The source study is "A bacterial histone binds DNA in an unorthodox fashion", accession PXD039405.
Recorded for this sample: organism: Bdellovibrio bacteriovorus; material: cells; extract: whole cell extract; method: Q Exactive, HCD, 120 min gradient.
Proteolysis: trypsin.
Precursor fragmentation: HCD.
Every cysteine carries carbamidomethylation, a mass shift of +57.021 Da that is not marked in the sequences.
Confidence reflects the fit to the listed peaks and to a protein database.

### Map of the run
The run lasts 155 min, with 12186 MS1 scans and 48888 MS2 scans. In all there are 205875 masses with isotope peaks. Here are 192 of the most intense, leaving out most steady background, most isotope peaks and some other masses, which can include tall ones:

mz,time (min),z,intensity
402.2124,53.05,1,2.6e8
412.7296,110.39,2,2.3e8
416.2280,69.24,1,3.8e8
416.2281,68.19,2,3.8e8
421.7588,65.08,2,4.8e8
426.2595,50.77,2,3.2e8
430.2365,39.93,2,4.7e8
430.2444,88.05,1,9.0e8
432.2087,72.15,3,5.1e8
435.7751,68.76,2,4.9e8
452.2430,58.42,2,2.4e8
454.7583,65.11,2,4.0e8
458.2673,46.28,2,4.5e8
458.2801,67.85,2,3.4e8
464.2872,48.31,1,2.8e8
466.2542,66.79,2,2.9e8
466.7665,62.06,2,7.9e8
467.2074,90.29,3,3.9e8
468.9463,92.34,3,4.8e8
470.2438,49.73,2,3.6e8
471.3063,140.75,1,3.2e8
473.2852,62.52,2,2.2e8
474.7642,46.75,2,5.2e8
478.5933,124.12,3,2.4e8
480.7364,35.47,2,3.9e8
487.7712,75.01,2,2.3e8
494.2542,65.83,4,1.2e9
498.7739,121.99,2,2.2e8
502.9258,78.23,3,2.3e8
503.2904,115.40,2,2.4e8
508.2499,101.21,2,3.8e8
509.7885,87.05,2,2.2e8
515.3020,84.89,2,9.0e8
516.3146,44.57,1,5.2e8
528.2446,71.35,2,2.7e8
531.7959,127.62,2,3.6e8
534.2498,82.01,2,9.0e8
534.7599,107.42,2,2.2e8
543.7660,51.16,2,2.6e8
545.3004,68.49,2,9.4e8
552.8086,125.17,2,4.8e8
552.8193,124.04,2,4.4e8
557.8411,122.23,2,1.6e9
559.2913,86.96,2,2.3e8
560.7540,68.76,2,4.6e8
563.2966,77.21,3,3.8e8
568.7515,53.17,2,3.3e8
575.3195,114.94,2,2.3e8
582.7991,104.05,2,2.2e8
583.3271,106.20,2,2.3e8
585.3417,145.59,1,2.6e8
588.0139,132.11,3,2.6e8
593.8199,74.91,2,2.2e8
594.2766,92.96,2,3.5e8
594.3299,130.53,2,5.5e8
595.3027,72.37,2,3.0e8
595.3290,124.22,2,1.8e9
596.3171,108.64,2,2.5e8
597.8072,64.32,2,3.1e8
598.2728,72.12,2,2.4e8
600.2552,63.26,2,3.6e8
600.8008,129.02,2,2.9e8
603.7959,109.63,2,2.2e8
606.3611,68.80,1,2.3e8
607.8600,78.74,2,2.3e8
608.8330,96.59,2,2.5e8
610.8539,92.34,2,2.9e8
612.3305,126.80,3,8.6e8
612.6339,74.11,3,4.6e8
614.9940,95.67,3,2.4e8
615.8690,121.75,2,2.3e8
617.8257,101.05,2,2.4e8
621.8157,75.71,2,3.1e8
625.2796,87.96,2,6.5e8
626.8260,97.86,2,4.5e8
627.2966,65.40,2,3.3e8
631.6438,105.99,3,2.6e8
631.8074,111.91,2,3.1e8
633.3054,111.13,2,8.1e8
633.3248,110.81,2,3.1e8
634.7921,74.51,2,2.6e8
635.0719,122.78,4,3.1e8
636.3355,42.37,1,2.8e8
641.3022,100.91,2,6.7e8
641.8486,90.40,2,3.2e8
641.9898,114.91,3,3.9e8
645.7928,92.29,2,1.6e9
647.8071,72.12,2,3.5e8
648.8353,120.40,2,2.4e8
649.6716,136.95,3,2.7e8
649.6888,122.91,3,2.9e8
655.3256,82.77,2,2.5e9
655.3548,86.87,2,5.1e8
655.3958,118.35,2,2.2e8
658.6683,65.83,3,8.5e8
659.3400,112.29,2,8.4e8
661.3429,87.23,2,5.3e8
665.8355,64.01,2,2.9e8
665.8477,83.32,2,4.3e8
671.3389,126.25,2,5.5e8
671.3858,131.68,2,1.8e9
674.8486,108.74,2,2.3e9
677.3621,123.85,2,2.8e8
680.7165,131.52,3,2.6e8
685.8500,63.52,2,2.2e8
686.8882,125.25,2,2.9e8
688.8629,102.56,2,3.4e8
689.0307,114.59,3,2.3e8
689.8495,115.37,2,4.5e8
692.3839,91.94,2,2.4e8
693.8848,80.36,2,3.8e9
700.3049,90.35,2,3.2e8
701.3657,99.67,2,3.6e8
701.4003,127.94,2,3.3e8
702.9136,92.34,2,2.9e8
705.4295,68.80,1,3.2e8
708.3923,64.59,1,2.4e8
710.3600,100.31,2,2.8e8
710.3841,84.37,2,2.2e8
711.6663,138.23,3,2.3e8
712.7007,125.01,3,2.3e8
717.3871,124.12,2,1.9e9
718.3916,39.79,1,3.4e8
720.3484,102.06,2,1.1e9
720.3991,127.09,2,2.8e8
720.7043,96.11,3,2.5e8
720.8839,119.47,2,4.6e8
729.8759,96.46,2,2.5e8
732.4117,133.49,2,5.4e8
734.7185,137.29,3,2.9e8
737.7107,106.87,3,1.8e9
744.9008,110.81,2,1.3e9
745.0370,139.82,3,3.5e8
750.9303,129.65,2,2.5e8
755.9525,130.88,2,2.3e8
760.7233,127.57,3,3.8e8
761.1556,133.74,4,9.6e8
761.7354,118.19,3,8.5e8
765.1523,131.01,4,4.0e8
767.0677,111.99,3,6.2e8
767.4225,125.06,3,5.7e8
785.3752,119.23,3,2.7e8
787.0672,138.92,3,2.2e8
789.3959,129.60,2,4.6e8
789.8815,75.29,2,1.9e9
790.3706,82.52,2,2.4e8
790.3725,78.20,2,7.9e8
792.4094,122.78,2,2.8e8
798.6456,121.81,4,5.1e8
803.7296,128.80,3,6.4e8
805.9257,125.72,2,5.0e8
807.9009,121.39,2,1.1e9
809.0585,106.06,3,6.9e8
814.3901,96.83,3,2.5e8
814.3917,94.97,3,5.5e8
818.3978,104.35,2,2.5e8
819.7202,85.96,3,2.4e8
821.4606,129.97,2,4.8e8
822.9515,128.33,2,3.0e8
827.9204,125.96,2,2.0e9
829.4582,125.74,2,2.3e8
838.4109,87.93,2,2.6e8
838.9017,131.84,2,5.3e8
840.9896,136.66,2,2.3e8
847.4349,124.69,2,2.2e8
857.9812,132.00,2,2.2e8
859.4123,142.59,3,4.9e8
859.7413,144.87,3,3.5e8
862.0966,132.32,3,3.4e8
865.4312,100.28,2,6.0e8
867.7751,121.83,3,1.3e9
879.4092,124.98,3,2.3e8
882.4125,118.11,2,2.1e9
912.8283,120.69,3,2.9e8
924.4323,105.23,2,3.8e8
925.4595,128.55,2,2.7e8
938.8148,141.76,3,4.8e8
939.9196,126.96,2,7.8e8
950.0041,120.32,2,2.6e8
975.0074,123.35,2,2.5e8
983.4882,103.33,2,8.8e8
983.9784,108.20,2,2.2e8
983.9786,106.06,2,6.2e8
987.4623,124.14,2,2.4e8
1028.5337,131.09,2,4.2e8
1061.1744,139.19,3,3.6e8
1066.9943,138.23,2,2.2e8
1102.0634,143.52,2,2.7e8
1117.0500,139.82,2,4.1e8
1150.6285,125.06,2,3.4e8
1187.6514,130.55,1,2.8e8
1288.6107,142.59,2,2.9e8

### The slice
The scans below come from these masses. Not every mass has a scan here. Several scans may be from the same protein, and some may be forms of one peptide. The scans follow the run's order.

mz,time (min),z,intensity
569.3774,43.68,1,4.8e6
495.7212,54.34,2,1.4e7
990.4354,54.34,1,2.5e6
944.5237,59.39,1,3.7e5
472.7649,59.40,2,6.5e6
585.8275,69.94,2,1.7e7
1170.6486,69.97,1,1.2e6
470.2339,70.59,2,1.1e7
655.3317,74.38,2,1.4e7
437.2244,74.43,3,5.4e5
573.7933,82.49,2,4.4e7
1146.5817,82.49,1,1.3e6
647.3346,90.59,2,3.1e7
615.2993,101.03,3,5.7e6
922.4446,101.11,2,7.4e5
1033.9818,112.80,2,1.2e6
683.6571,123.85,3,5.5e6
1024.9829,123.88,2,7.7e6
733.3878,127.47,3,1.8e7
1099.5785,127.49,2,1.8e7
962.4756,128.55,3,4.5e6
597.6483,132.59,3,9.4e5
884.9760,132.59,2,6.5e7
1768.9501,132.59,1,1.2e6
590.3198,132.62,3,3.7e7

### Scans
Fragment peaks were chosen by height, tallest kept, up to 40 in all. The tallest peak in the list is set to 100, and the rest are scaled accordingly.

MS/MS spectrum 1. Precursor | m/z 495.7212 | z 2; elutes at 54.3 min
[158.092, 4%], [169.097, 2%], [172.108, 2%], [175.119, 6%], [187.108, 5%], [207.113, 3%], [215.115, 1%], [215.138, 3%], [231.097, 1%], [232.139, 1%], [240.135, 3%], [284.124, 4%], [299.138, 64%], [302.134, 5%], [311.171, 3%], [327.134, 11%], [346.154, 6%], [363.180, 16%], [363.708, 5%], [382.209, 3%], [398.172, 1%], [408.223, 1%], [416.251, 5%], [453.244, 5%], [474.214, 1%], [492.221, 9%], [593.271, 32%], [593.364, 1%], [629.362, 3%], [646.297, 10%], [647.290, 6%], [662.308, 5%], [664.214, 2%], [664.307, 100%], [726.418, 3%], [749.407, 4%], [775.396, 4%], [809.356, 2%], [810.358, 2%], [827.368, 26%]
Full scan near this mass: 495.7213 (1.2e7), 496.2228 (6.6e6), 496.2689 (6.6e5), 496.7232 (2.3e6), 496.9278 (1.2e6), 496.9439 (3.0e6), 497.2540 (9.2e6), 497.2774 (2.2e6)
Matched peaks: 175.119 is y(1) | 232.139 is y(2) | 363.180 is y(3) | 492.221 is y(4) | 593.271 is y(5) | 664.307 is y(6) | 827.368 is y(7) | 327.134 is b(2) | 398.172 is b(3) | 158.092 is y(1)-NH3 | 215.115 is y(2)-NH3 | 346.154 is y(3)-NH3 | 474.214 is y(4)-H2O | 646.297 is y(6)-H2O | 809.356 is y(7)-H2O | 299.138 is a(2) | 231.097 is internal TE | 284.124 is internal ATE-H2O | 302.134 is internal ATE | 810.358 is y(7)-H2O 13C
Best hit: YYATEMGR (confidence 0.99)
Protein: Acyl-coenzyme A dehydrogenase (Bd2174, Q6ML47)

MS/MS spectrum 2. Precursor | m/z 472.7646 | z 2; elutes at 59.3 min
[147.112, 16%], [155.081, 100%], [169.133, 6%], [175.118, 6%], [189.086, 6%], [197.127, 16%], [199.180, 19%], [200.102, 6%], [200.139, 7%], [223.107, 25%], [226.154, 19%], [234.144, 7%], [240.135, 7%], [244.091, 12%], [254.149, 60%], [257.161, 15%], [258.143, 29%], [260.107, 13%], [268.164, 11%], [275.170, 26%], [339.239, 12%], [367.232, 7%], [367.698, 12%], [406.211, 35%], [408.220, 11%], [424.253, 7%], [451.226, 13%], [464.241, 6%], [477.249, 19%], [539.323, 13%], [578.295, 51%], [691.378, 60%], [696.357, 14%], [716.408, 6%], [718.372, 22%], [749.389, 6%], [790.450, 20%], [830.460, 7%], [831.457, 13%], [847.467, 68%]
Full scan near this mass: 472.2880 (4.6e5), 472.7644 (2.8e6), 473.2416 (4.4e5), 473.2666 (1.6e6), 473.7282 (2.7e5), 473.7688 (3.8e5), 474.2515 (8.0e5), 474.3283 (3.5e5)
Matched peaks: 147.112 is y(1) | 275.170 is y(2) | 406.211 is y(3) | 477.249 is y(4) | 578.295 is y(5) | 691.378 is y(6) | 790.450 is y(7) | 847.467 is y(8) | 155.081 is b(2) | 254.149 is b(3) | 367.232 is b(4) | 539.323 is b(6) | 257.161 is y(2)-H2O | 258.143 is y(2)-NH3 | 226.154 is a(3) | 339.239 is a(4) | 260.107 is internal MQ
Best hit: PGVITAMQK (confidence 0.99)
Protein: Acyl-coenzyme A dehydrogenase (Bd2174, Q6ML47)

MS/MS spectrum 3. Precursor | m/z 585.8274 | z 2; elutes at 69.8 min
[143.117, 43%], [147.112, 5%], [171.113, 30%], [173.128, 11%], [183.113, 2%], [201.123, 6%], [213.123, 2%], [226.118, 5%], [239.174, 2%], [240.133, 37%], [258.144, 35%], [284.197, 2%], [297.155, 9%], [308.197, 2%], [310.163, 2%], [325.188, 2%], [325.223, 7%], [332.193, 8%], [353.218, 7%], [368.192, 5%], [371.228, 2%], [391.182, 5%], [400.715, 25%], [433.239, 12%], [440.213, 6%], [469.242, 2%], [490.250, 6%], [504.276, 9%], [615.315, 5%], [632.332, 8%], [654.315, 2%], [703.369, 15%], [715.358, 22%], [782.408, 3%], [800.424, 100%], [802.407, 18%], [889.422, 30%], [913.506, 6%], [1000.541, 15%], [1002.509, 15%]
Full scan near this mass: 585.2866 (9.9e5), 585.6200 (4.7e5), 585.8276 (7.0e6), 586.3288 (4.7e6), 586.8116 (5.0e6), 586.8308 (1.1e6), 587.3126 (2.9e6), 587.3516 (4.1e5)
Matched peaks: 147.112 is y(1) | 332.193 is y(4) | 433.239 is y(5) | 504.276 is y(6) | 632.332 is y(7) | 703.369 is y(8) | 800.424 is y(9) | 400.715 is y(9) 2+ | 913.506 is y(10) | 1000.541 is y(11) | 171.113 is b(2) | 258.144 is b(3) | 371.228 is b(4) | 201.123 is y(2)-NH3 | 782.408 is y(9)-H2O | 240.133 is b(3)-H2O | 353.218 is b(4)-H2O | 143.117 is a(2) | 297.155 is internal PAQ | 368.192 is internal PAQA | 469.242 is internal PAQAT
Best hit: GISLPAQATGGAK (confidence 0.99)
Protein: Acyl-coenzyme A dehydrogenase (Bd2174, Q6ML47)
Looks chimeric with: GILSSPQVDEK [z=2] - 284.197 is b(3) | 391.182 is y(3) | 490.250 is y(4) | 715.358 is y(6) | 889.422 is y(8) | 1002.509 is y(9)

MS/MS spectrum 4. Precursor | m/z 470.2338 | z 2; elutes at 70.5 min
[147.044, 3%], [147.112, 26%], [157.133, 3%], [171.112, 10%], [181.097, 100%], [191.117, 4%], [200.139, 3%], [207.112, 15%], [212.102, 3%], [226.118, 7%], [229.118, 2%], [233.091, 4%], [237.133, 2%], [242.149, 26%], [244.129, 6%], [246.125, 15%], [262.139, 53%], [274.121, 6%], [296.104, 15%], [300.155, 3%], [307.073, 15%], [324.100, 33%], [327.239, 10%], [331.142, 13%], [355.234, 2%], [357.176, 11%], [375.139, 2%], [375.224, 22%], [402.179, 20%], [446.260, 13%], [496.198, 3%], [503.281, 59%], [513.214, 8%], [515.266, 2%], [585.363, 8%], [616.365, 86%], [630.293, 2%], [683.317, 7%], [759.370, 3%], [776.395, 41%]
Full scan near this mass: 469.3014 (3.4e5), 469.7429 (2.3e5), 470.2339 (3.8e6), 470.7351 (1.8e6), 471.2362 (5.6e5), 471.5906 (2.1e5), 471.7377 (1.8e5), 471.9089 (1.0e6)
Matched peaks: 147.112 is y(1) | 262.139 is y(2) | 375.224 is y(3) | 446.260 is y(4) | 503.281 is y(5) | 616.365 is y(6) | 776.395 is y(7) | 324.100 is b(2) | 244.129 is y(2)-H2O | 759.370 is y(7)-NH3 | 296.104 is a(2) | 171.112 is internal LG | 229.118 is internal ID | 242.149 is internal LGA | 246.125 is internal CL-CO | 274.121 is internal CL | 300.155 is internal AID | 331.142 is internal CLG | 355.234 is internal LGAI | 357.176 is internal GAID | 402.179 is internal CLGA
Best hit: YCLGAIDK (confidence 0.70); YCLGALDK (confidence 0.25)
Leucine and isoleucine cannot be told apart here.
Protein: Acyl-coenzyme A dehydrogenase (Bd2174, Q6ML47)

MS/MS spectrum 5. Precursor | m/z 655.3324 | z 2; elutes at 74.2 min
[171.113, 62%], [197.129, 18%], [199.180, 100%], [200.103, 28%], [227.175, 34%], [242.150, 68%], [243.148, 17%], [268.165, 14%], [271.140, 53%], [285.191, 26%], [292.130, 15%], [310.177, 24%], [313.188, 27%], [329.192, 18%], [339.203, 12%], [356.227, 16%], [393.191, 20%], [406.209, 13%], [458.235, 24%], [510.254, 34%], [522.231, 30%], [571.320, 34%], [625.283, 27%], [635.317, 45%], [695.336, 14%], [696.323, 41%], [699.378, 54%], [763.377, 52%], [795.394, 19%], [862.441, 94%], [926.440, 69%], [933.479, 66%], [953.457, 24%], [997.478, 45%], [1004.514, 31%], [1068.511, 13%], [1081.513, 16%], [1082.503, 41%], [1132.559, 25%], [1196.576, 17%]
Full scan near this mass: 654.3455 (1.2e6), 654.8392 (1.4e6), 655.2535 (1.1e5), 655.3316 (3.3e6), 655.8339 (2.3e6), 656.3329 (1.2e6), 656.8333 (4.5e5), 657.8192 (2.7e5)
Matched peaks: 393.191 is y(3) | 522.231 is y(4) | 635.317 is y(5) | 763.377 is y(6) | 926.440 is y(7) | 997.478 is y(8) | 1068.511 is y(9) | 1196.576 is y(11) | 171.113 is b(2) | 242.150 is b(3) | 313.188 is b(4) | 329.192 is y(3)-CH4SO | 458.235 is y(4)-CH4SO | 571.320 is y(5)-CH4SO | 699.378 is y(6)-CH4SO | 862.441 is y(7)-CH4SO | 933.479 is y(8)-CH4SO | 1004.514 is y(9)-CH4SO | 285.191 is a(4) | 200.103 is internal GAA | 271.140 is internal GAAA
Best hit: IGAAAYQLEAM(ox)R (confidence 0.99)
Protein: Acyl-coenzyme A dehydrogenase (Bd2174, Q6ML47)

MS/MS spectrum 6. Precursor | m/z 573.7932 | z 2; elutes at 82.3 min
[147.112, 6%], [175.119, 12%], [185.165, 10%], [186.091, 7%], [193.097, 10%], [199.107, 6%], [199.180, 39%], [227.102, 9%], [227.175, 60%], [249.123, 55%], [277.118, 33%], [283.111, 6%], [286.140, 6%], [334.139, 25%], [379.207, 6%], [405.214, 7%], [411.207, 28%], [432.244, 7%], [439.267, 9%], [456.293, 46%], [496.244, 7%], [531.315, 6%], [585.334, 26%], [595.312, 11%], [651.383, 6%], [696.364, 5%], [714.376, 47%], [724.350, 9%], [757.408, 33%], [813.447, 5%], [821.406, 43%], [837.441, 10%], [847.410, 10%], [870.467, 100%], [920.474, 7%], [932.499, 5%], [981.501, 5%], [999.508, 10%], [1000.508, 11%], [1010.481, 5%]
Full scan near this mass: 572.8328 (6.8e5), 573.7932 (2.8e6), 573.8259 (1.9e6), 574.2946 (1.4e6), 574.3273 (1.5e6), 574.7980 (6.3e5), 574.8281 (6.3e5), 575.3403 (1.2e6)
Matched peaks: 175.119 is y(1) | 456.293 is y(4) | 585.334 is y(5) | 714.376 is y(6) | 813.447 is y(7) | 870.467 is y(8) | 999.508 is y(9) | 277.118 is b(2) | 334.139 is b(3) | 439.267 is y(4)-NH3 | 696.364 is y(6)-H2O | 981.501 is y(9)-H2O | 249.123 is a(2) | 199.107 is internal EP-CO | 227.102 is internal EP | 286.140 is internal EGV | 1000.508 is y(9) 13C
Best hit: FEGVEEPLAR (confidence 0.99)
Protein: Acyl-coenzyme A dehydrogenase (Bd2174, Q6ML47)
Looks chimeric with: ILVPEVTM(ox)TK [z=2] - 147.112 is y(1) | 227.175 is b(2) | 496.244 is y(4) | 595.312 is y(5) | 724.350 is y(6) | 821.406 is y(7) | 920.474 is y(8)

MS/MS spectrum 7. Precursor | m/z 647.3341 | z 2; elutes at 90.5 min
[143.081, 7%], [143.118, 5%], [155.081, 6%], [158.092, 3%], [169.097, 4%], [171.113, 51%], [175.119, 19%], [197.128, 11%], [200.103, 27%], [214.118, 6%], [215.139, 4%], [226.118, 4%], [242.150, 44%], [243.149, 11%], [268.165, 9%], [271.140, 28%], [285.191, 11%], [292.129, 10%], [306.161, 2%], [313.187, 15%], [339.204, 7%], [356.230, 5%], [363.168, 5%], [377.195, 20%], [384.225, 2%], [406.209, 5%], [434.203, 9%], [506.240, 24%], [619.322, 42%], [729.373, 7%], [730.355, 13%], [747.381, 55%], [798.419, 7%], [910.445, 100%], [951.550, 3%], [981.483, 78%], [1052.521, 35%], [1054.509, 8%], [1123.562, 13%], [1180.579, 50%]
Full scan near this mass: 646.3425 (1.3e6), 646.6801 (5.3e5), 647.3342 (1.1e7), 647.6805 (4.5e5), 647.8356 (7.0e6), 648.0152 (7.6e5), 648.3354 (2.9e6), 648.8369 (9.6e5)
Relative to scan 5, this peptide measures about 16.00 Da lighter. Shared peaks include scan 5's b(2), b(3) and b(4). Moved by the same mass: scan 5's y(3) to 377.195, y(4) to 506.240, y(5) to 619.322, y(6) to 747.381, y(7) to 910.445.
Matched peaks: 175.119 is y(1) | 306.161 is y(2) | 377.195 is y(3) | 506.240 is y(4) | 619.322 is y(5) | 747.381 is y(6) | 910.445 is y(7) | 981.483 is y(8) | 1052.521 is y(9) | 1123.562 is y(10) | 1180.579 is y(11) | 171.113 is b(2) | 242.150 is b(3) | 313.187 is b(4) | 384.225 is b(5) | 158.092 is y(1)-NH3 | 729.373 is y(6)-H2O | 730.355 is y(6)-NH3 | 143.118 is a(2) | 285.191 is a(4) | 356.230 is a(5) | 143.081 is internal AA | 200.103 is internal GAA | 214.118 is internal AAA | 271.140 is internal GAAA | 292.129 is internal YQ | 363.168 is internal AYQ | 434.203 is internal AAYQ
Best hit: IGAAAYQLEAMR (confidence 0.99)
Protein: Acyl-coenzyme A dehydrogenase (Bd2174, Q6ML47)

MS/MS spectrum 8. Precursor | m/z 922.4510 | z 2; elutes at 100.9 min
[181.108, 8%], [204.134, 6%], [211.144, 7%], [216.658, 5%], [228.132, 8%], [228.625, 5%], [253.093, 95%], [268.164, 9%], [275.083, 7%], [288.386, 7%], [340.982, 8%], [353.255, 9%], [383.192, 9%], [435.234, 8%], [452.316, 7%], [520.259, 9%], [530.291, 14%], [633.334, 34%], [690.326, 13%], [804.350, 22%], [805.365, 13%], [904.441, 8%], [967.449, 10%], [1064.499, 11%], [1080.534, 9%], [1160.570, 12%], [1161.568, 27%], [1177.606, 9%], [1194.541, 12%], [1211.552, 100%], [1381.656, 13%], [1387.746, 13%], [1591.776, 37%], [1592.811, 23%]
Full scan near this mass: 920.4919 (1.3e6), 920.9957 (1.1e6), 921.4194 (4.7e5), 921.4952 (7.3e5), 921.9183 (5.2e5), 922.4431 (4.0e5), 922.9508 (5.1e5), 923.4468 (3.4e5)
Matched peaks: 204.134 is y(2) | 530.291 is y(5) | 690.326 is y(6) | 1211.552 is y(10) | 1381.656 is y(12) | 1591.776 is y(14) | 253.093 is b(2) | 520.259 is b(5) | 633.334 is b(6) | 1194.541 is y(10)-NH3 | 211.144 is internal PL | 268.164 is internal PLG | 275.083 is internal NC | 383.192 is internal DPLG
Best hit: HDPLGIPFYNCPTQGK (confidence 0.90)
Protein: Acyl-coenzyme A dehydrogenase (Bd2174, Q6ML47)

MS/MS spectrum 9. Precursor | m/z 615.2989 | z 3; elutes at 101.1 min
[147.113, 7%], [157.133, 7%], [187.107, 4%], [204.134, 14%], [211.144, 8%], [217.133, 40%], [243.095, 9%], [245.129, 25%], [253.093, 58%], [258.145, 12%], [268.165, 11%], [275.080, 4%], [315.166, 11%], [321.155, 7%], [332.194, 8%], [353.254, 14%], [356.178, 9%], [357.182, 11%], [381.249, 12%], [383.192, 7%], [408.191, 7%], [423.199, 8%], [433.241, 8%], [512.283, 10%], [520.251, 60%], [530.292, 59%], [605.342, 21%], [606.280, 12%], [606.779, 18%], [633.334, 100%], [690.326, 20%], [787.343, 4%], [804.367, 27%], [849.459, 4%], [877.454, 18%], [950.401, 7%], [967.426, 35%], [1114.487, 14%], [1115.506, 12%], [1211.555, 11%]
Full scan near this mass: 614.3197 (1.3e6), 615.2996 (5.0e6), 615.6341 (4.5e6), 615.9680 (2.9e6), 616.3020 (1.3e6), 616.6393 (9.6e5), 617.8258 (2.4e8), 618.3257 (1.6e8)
The same neutral mass as scan 8, at another charge and at about the same time. Recurring here: that scan's b(2), b(5), b(6), y(2), y(5), y(6) and y(10).
Matched peaks: 147.113 is y(1) | 204.134 is y(2) | 332.194 is y(3) | 433.241 is y(4) | 530.292 is y(5) | 690.326 is y(6) | 804.367 is y(7) | 967.426 is y(8) | 1114.487 is y(9) | 1211.555 is y(10) | 606.280 is y(10) 2+ | 253.093 is b(2) | 520.251 is b(5) | 633.334 is b(6) | 877.454 is b(8) | 187.107 is y(2)-NH3 | 315.166 is y(3)-NH3 | 512.283 is y(5)-H2O | 787.343 is y(7)-NH3 | 950.401 is y(8)-NH3 | 605.342 is a(6) | 849.459 is a(8) | 211.144 is internal PL | 217.133 is internal PF-CO | 245.129 is internal PF | 268.165 is internal PLG | 275.080 is internal NC | 381.249 is internal PLGI | 383.192 is internal DPLG | 408.191 is internal PFY | 606.779 is y(10) 2+ 13C
Best hit: HDPLGIPFYNCPTQGK (confidence 0.99)
Protein: Acyl-coenzyme A dehydrogenase (Bd2174, Q6ML47)

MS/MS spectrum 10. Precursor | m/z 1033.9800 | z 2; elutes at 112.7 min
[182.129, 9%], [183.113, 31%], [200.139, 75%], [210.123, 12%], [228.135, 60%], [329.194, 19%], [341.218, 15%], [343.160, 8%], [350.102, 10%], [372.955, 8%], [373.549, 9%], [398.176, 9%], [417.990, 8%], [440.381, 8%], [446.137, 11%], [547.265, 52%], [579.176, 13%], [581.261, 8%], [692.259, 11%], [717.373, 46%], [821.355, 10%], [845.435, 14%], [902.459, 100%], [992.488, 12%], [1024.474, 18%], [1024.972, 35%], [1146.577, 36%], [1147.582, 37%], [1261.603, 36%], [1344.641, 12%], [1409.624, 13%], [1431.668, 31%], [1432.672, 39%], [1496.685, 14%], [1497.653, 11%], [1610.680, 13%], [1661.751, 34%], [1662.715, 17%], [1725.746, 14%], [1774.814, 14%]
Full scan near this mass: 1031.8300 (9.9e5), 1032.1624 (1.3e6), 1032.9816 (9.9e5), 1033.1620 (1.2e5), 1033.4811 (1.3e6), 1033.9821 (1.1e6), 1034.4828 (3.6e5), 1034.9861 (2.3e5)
Matched peaks: 329.194 is y(3) | 547.265 is y(5) | 717.373 is y(7) | 845.435 is y(9) | 902.459 is y(10) | 1146.577 is y(12) | 1261.603 is y(13) | 228.135 is b(2) | 341.218 is b(3) | 1344.641 is y(14)-CH4SO | 1431.668 is y(15)-CH4SO | 210.123 is b(2)-H2O | 200.139 is a(2) | 1024.474 is prec-NH3 2+ | 343.160 is internal IND | 350.102 is internal DSM(ox) | 1024.972 is prec-NH3 2+ 13C | 1147.582 is y(12) 13C | 1432.672 is y(15)-CH4SO 13C
Best hit: QVINDSM(ox)DIMGGAGISMGPR selected as M+2 (confidence 0.80); QVIN(deam)DSM(ox)DIMGGAGISMGPR selected as M+1 (confidence 0.20)
Deamidation and a 13C precursor both add about 1 Da.
Protein: Acyl-coenzyme A dehydrogenase (Bd2174, Q6ML47)

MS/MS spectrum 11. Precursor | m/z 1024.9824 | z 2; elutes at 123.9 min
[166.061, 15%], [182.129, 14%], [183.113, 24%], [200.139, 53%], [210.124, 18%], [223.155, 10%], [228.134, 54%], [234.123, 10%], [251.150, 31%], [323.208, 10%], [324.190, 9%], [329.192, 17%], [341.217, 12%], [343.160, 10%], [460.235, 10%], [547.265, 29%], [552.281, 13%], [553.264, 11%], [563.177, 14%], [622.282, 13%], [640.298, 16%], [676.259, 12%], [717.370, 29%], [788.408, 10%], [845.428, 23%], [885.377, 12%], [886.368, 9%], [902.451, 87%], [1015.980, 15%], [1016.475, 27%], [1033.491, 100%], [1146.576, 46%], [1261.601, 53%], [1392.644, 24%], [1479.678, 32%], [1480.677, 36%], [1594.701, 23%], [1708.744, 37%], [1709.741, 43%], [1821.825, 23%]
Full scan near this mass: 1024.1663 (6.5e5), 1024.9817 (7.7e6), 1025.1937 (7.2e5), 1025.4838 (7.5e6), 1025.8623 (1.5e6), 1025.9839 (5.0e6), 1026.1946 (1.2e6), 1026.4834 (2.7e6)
Matched peaks: 329.192 is y(3) | 460.235 is y(4) | 547.265 is y(5) | 717.370 is y(7) | 788.408 is y(8) | 845.428 is y(9) | 902.451 is y(10) | 1033.491 is y(11) | 1146.576 is y(12) | 1261.601 is y(13) | 1392.644 is y(14) | 1479.678 is y(15) | 1594.701 is y(16) | 1708.744 is y(17) | 1821.825 is y(18) | 228.134 is b(2) | 341.217 is b(3) | 1016.475 is b(9) | 210.124 is b(2)-H2O | 323.208 is b(3)-H2O | 324.190 is b(3)-NH3 | 552.281 is b(5)-H2O | 553.264 is b(5)-NH3 | 640.298 is b(6)-NH3 | 885.377 is b(8)-H2O | 886.368 is b(8)-NH3 | 200.139 is a(2) | 1015.980 is prec-H2O 2+ | 343.160 is internal IND | 1480.677 is y(15) 13C | 1709.741 is y(17) 13C
Best hit: QVINDSMDIMGGAGISMGPR (confidence 0.99)
Protein: Acyl-coenzyme A dehydrogenase (Bd2174, Q6ML47)

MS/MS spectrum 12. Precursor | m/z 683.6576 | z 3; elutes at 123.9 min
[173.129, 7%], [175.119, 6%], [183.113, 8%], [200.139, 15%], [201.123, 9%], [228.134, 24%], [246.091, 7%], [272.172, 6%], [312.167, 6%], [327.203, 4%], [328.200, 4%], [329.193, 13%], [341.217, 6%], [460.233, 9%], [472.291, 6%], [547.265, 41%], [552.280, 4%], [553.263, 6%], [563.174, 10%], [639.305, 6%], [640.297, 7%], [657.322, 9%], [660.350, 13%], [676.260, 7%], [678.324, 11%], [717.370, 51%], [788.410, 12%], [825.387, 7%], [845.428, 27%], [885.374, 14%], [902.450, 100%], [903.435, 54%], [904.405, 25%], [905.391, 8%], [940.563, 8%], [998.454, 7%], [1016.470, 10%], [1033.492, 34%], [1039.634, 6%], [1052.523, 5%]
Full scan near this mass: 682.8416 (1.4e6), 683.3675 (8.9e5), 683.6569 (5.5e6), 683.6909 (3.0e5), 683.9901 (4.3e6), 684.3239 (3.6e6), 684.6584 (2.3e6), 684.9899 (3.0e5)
The same neutral mass as scan 11, at another charge and at about the same time. The peaks in common include scan 11's y(3), y(4), y(5), y(7), y(8), y(9), y(10) and y(11).
Matched peaks: 175.119 is y(1) | 272.172 is y(2) | 329.193 is y(3) | 460.233 is y(4) | 547.265 is y(5) | 660.350 is y(6) | 717.370 is y(7) | 788.410 is y(8) | 845.428 is y(9) | 902.450 is y(10) | 1033.492 is y(11) | 228.134 is b(2) | 341.217 is b(3) | 657.322 is b(6) | 1016.470 is b(9) | 312.167 is y(3)-NH3 | 552.280 is b(5)-H2O | 553.263 is b(5)-NH3 | 639.305 is b(6)-H2O | 640.297 is b(6)-NH3 | 885.374 is b(8)-H2O | 998.454 is b(9)-H2O | 200.139 is a(2) | 173.129 is internal IS-CO | 183.113 is internal IS-H2O | 201.123 is internal IS | 246.091 is internal MGG | 327.203 is internal VIN
Best hit: QVINDSMDIMGGAGISMGPR (confidence 0.99)
Protein: Acyl-coenzyme A dehydrogenase (Bd2174, Q6ML47)

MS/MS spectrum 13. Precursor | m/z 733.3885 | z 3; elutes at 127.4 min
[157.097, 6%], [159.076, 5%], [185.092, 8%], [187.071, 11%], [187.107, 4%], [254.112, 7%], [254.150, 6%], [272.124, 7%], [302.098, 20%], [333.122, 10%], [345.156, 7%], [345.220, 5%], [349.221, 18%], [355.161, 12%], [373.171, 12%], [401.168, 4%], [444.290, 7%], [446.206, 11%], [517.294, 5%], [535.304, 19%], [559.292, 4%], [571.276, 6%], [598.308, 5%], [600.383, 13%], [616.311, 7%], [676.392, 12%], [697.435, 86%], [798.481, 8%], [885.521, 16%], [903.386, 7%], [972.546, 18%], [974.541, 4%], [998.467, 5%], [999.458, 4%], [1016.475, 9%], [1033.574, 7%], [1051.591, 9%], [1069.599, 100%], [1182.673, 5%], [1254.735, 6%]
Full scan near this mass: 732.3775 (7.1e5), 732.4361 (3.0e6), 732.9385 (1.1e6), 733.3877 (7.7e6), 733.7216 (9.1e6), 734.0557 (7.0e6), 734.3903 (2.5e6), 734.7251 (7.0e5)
Matched peaks: 345.220 is y(3) | 444.290 is y(4) | 600.383 is y(6) | 697.435 is y(7) | 349.221 is y(7) 2+ | 798.481 is y(8) | 885.521 is y(9) | 972.546 is y(10) | 1069.599 is y(11) | 535.304 is y(11) 2+ | 1182.673 is y(12) | 187.071 is b(2) | 302.098 is b(3) | 401.168 is b(4) | 571.276 is b(6) | 903.386 is b(9) | 1016.475 is b(10) | 1051.591 is y(11)-H2O | 998.467 is b(10)-H2O | 159.076 is a(2) | 373.171 is a(4) | 157.097 is internal VG | 185.092 is internal PS | 254.150 is internal PGV | 272.124 is internal DVG | 333.122 is internal TCA | 345.156 is internal CAL | 446.206 is internal ITCA
Best hit: GEDVGITCALIPSSTPGVVLGR (confidence 0.99)
Protein: Acyl-coenzyme A dehydrogenase (Bd2174, Q6ML47)

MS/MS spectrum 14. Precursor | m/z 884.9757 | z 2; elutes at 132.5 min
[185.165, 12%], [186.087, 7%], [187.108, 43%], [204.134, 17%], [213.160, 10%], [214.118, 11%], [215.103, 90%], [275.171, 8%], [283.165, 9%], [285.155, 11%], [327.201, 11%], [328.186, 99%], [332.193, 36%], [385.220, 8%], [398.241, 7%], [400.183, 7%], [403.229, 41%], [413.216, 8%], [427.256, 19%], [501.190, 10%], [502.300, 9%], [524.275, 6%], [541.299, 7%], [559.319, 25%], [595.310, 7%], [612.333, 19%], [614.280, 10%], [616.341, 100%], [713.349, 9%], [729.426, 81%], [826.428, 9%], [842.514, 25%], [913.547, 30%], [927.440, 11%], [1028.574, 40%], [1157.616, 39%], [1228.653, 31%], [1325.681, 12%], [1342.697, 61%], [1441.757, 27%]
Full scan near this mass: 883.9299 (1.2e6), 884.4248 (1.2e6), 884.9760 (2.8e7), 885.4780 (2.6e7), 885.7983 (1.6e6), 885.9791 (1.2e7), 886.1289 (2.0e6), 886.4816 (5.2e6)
Matched peaks: 204.134 is y(2) | 275.171 is y(3) | 332.193 is y(4) | 403.229 is y(5) | 502.300 is y(6) | 559.319 is y(7) | 616.341 is y(8) | 729.426 is y(9) | 842.514 is y(10) | 913.547 is y(11) | 1028.574 is y(12) | 1157.616 is y(13) | 1228.653 is y(14) | 1342.697 is y(15) | 1441.757 is y(16) | 215.103 is b(2) | 328.186 is b(3) | 427.256 is b(4) | 541.299 is b(5) | 612.333 is b(6) | 927.440 is b(9) | 1325.681 is y(15)-NH3 | 524.275 is b(5)-NH3 | 595.310 is b(6)-NH3 | 187.108 is a(2) | 185.165 is internal VI-CO | 186.087 is internal NA | 213.160 is internal VI | 214.118 is internal VN | 285.155 is internal VNA | 327.201 is internal IVN | 398.241 is internal IVNA
Best hit: DVIVNAEDAIIGGVAGAGK (confidence 0.99)
Protein: Acyl-coenzyme A dehydrogenase (Bd2174, Q6ML47)

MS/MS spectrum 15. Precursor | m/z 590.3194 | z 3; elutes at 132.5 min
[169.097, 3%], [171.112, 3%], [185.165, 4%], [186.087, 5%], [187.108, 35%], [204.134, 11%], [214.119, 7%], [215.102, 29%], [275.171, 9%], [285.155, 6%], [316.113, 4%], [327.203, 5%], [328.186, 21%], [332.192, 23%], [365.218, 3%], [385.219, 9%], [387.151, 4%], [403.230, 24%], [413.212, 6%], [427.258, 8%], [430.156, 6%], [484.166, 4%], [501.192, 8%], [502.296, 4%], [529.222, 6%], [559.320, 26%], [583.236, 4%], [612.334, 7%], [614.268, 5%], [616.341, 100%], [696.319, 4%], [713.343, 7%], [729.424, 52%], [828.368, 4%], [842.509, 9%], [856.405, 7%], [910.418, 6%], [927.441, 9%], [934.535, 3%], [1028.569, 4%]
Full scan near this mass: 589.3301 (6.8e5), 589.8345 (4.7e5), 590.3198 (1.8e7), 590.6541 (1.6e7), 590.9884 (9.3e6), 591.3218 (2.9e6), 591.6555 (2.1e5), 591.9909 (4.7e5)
Same neutral mass as scan 14, at another charge and at about the same time. Shared peaks include scan 14's y(4), y(5), y(6), y(7), y(8), y(9), y(10) and y(12).
Matched peaks: 204.134 is y(2) | 275.171 is y(3) | 332.192 is y(4) | 403.230 is y(5) | 502.296 is y(6) | 559.320 is y(7) | 616.341 is y(8) | 729.424 is y(9) | 365.218 is y(9) 2+ | 842.509 is y(10) | 1028.569 is y(12) | 215.102 is b(2) | 328.186 is b(3) | 427.258 is b(4) | 612.334 is b(6) | 856.405 is b(8) | 927.441 is b(9) | 910.418 is b(9)-NH3 | 187.108 is a(2) | 171.112 is internal IG | 186.087 is internal NA | 214.119 is internal VN | 285.155 is internal VNA | 316.113 is internal AED | 327.203 is internal IVN | 387.151 is internal AEDA | 430.156 is internal NAED
Best hit: DVIVNAEDAIIGGVAGAGK (confidence 0.99)
Protein: Acyl-coenzyme A dehydrogenase (Bd2174, Q6ML47)

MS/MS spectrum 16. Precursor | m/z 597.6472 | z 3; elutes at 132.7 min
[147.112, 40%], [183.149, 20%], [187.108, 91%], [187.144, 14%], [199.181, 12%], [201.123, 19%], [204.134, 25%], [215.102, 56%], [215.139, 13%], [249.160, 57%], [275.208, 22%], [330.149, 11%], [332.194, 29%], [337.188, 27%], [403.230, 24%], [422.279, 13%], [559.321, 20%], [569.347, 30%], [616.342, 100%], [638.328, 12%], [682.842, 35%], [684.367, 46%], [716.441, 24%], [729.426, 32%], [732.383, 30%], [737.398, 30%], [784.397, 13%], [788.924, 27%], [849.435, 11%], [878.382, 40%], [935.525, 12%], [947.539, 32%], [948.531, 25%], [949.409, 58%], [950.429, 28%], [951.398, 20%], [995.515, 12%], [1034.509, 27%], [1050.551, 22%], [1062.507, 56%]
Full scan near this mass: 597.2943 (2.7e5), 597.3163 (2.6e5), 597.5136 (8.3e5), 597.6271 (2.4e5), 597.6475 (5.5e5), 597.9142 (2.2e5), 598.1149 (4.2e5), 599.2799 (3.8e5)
Compared with scan 14, this peptide measures about 21.98 Da heavier. Shared peaks include scan 14's b(2), y(2), y(4), y(5), y(7), y(8) and y(9). Moved by the same mass: scan 14's y(12) to 1050.551.
Matched peaks: 147.112 is y(1) | 204.134 is y(2) | 332.194 is y(4) | 403.230 is y(5) | 559.321 is y(7) | 616.342 is y(8) | 729.426 is y(9) | 1050.551 is y(12) | 682.842 is y(15) 2+ | 732.383 is y(16) 2+ | 788.924 is y(17) 2+ | 215.102 is b(2) | 878.382 is b(8) | 1062.507 is b(10) | 187.108 is a(2) | 1034.509 is a(10)
Best hit: DVIVNAEDAIIGGVAGAGK + a sodium ion in place of a proton (+21.982 Da) (site open) (confidence 0.90)
Protein: Acyl-coenzyme A dehydrogenase (Bd2174, Q6ML47)

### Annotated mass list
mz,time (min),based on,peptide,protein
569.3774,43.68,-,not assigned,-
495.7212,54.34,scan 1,YYATEMGR,Acyl-coenzyme A dehydrogenase (Q6ML47)
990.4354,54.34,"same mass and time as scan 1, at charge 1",YYATEMGR,Acyl-coenzyme A dehydrogenase (Q6ML47)
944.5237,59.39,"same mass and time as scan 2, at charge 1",PGVITAMQK,Acyl-coenzyme A dehydrogenase (Q6ML47)
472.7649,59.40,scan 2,PGVITAMQK,Acyl-coenzyme A dehydrogenase (Q6ML47)
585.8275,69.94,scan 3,GISLPAQATGGAK,Acyl-coenzyme A dehydrogenase (Q6ML47)
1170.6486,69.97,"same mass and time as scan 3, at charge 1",GISLPAQATGGAK,Acyl-coenzyme A dehydrogenase (Q6ML47)
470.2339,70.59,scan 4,YCLGAIDK (I or L uncertain),Acyl-coenzyme A dehydrogenase (Q6ML47)
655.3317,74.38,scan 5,IGAAAYQLEAM(ox)R,Acyl-coenzyme A dehydrogenase (Q6ML47)
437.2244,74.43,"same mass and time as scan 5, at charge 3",IGAAAYQLEAM(ox)R,Acyl-coenzyme A dehydrogenase (Q6ML47)
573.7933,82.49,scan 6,FEGVEEPLAR,Acyl-coenzyme A dehydrogenase (Q6ML47)
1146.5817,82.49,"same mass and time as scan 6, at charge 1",FEGVEEPLAR,Acyl-coenzyme A dehydrogenase (Q6ML47)
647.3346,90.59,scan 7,IGAAAYQLEAMR,Acyl-coenzyme A dehydrogenase (Q6ML47)
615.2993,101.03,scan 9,HDPLGIPFYNCPTQGK,Acyl-coenzyme A dehydrogenase (Q6ML47)
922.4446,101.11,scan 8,HDPLGIPFYNCPTQGK,Acyl-coenzyme A dehydrogenase (Q6ML47)
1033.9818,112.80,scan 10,QVINDSM(ox)DIMGGAGISMGPR selected as M+2 (uncertain),Acyl-coenzyme A dehydrogenase (Q6ML47)
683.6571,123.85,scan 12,QVINDSMDIMGGAGISMGPR,Acyl-coenzyme A dehydrogenase (Q6ML47)
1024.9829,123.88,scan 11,QVINDSMDIMGGAGISMGPR,Acyl-coenzyme A dehydrogenase (Q6ML47)
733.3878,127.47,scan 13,GEDVGITCALIPSSTPGVVLGR,Acyl-coenzyme A dehydrogenase (Q6ML47)
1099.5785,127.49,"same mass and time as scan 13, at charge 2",GEDVGITCALIPSSTPGVVLGR,Acyl-coenzyme A dehydrogenase (Q6ML47)
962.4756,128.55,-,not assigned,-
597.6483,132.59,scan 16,"DVIVNAEDAIIGGVAGAGK plus a sodium ion in place of a proton (+21.982 Da), site not determined",Acyl-coenzyme A dehydrogenase (Q6ML47)
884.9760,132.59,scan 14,DVIVNAEDAIIGGVAGAGK,Acyl-coenzyme A dehydrogenase (Q6ML47)
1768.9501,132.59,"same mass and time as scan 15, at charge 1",DVIVNAEDAIIGGVAGAGK,Acyl-coenzyme A dehydrogenase (Q6ML47)
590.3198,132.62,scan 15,DVIVNAEDAIIGGVAGAGK,Acyl-coenzyme A dehydrogenase (Q6ML47)

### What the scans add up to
- Scans 1, 2, 3, 4, 5, 6, 7, 8, 9, 10, 11, 12, 13, 14, 15 and 16: 10 peptides of Acyl-coenzyme A dehydrogenase (Bd2174, Q6ML47). These scans cover residues 313-334, 336-370, 384-396, 419-440, 442-449 and 453-489 of its 816 residues.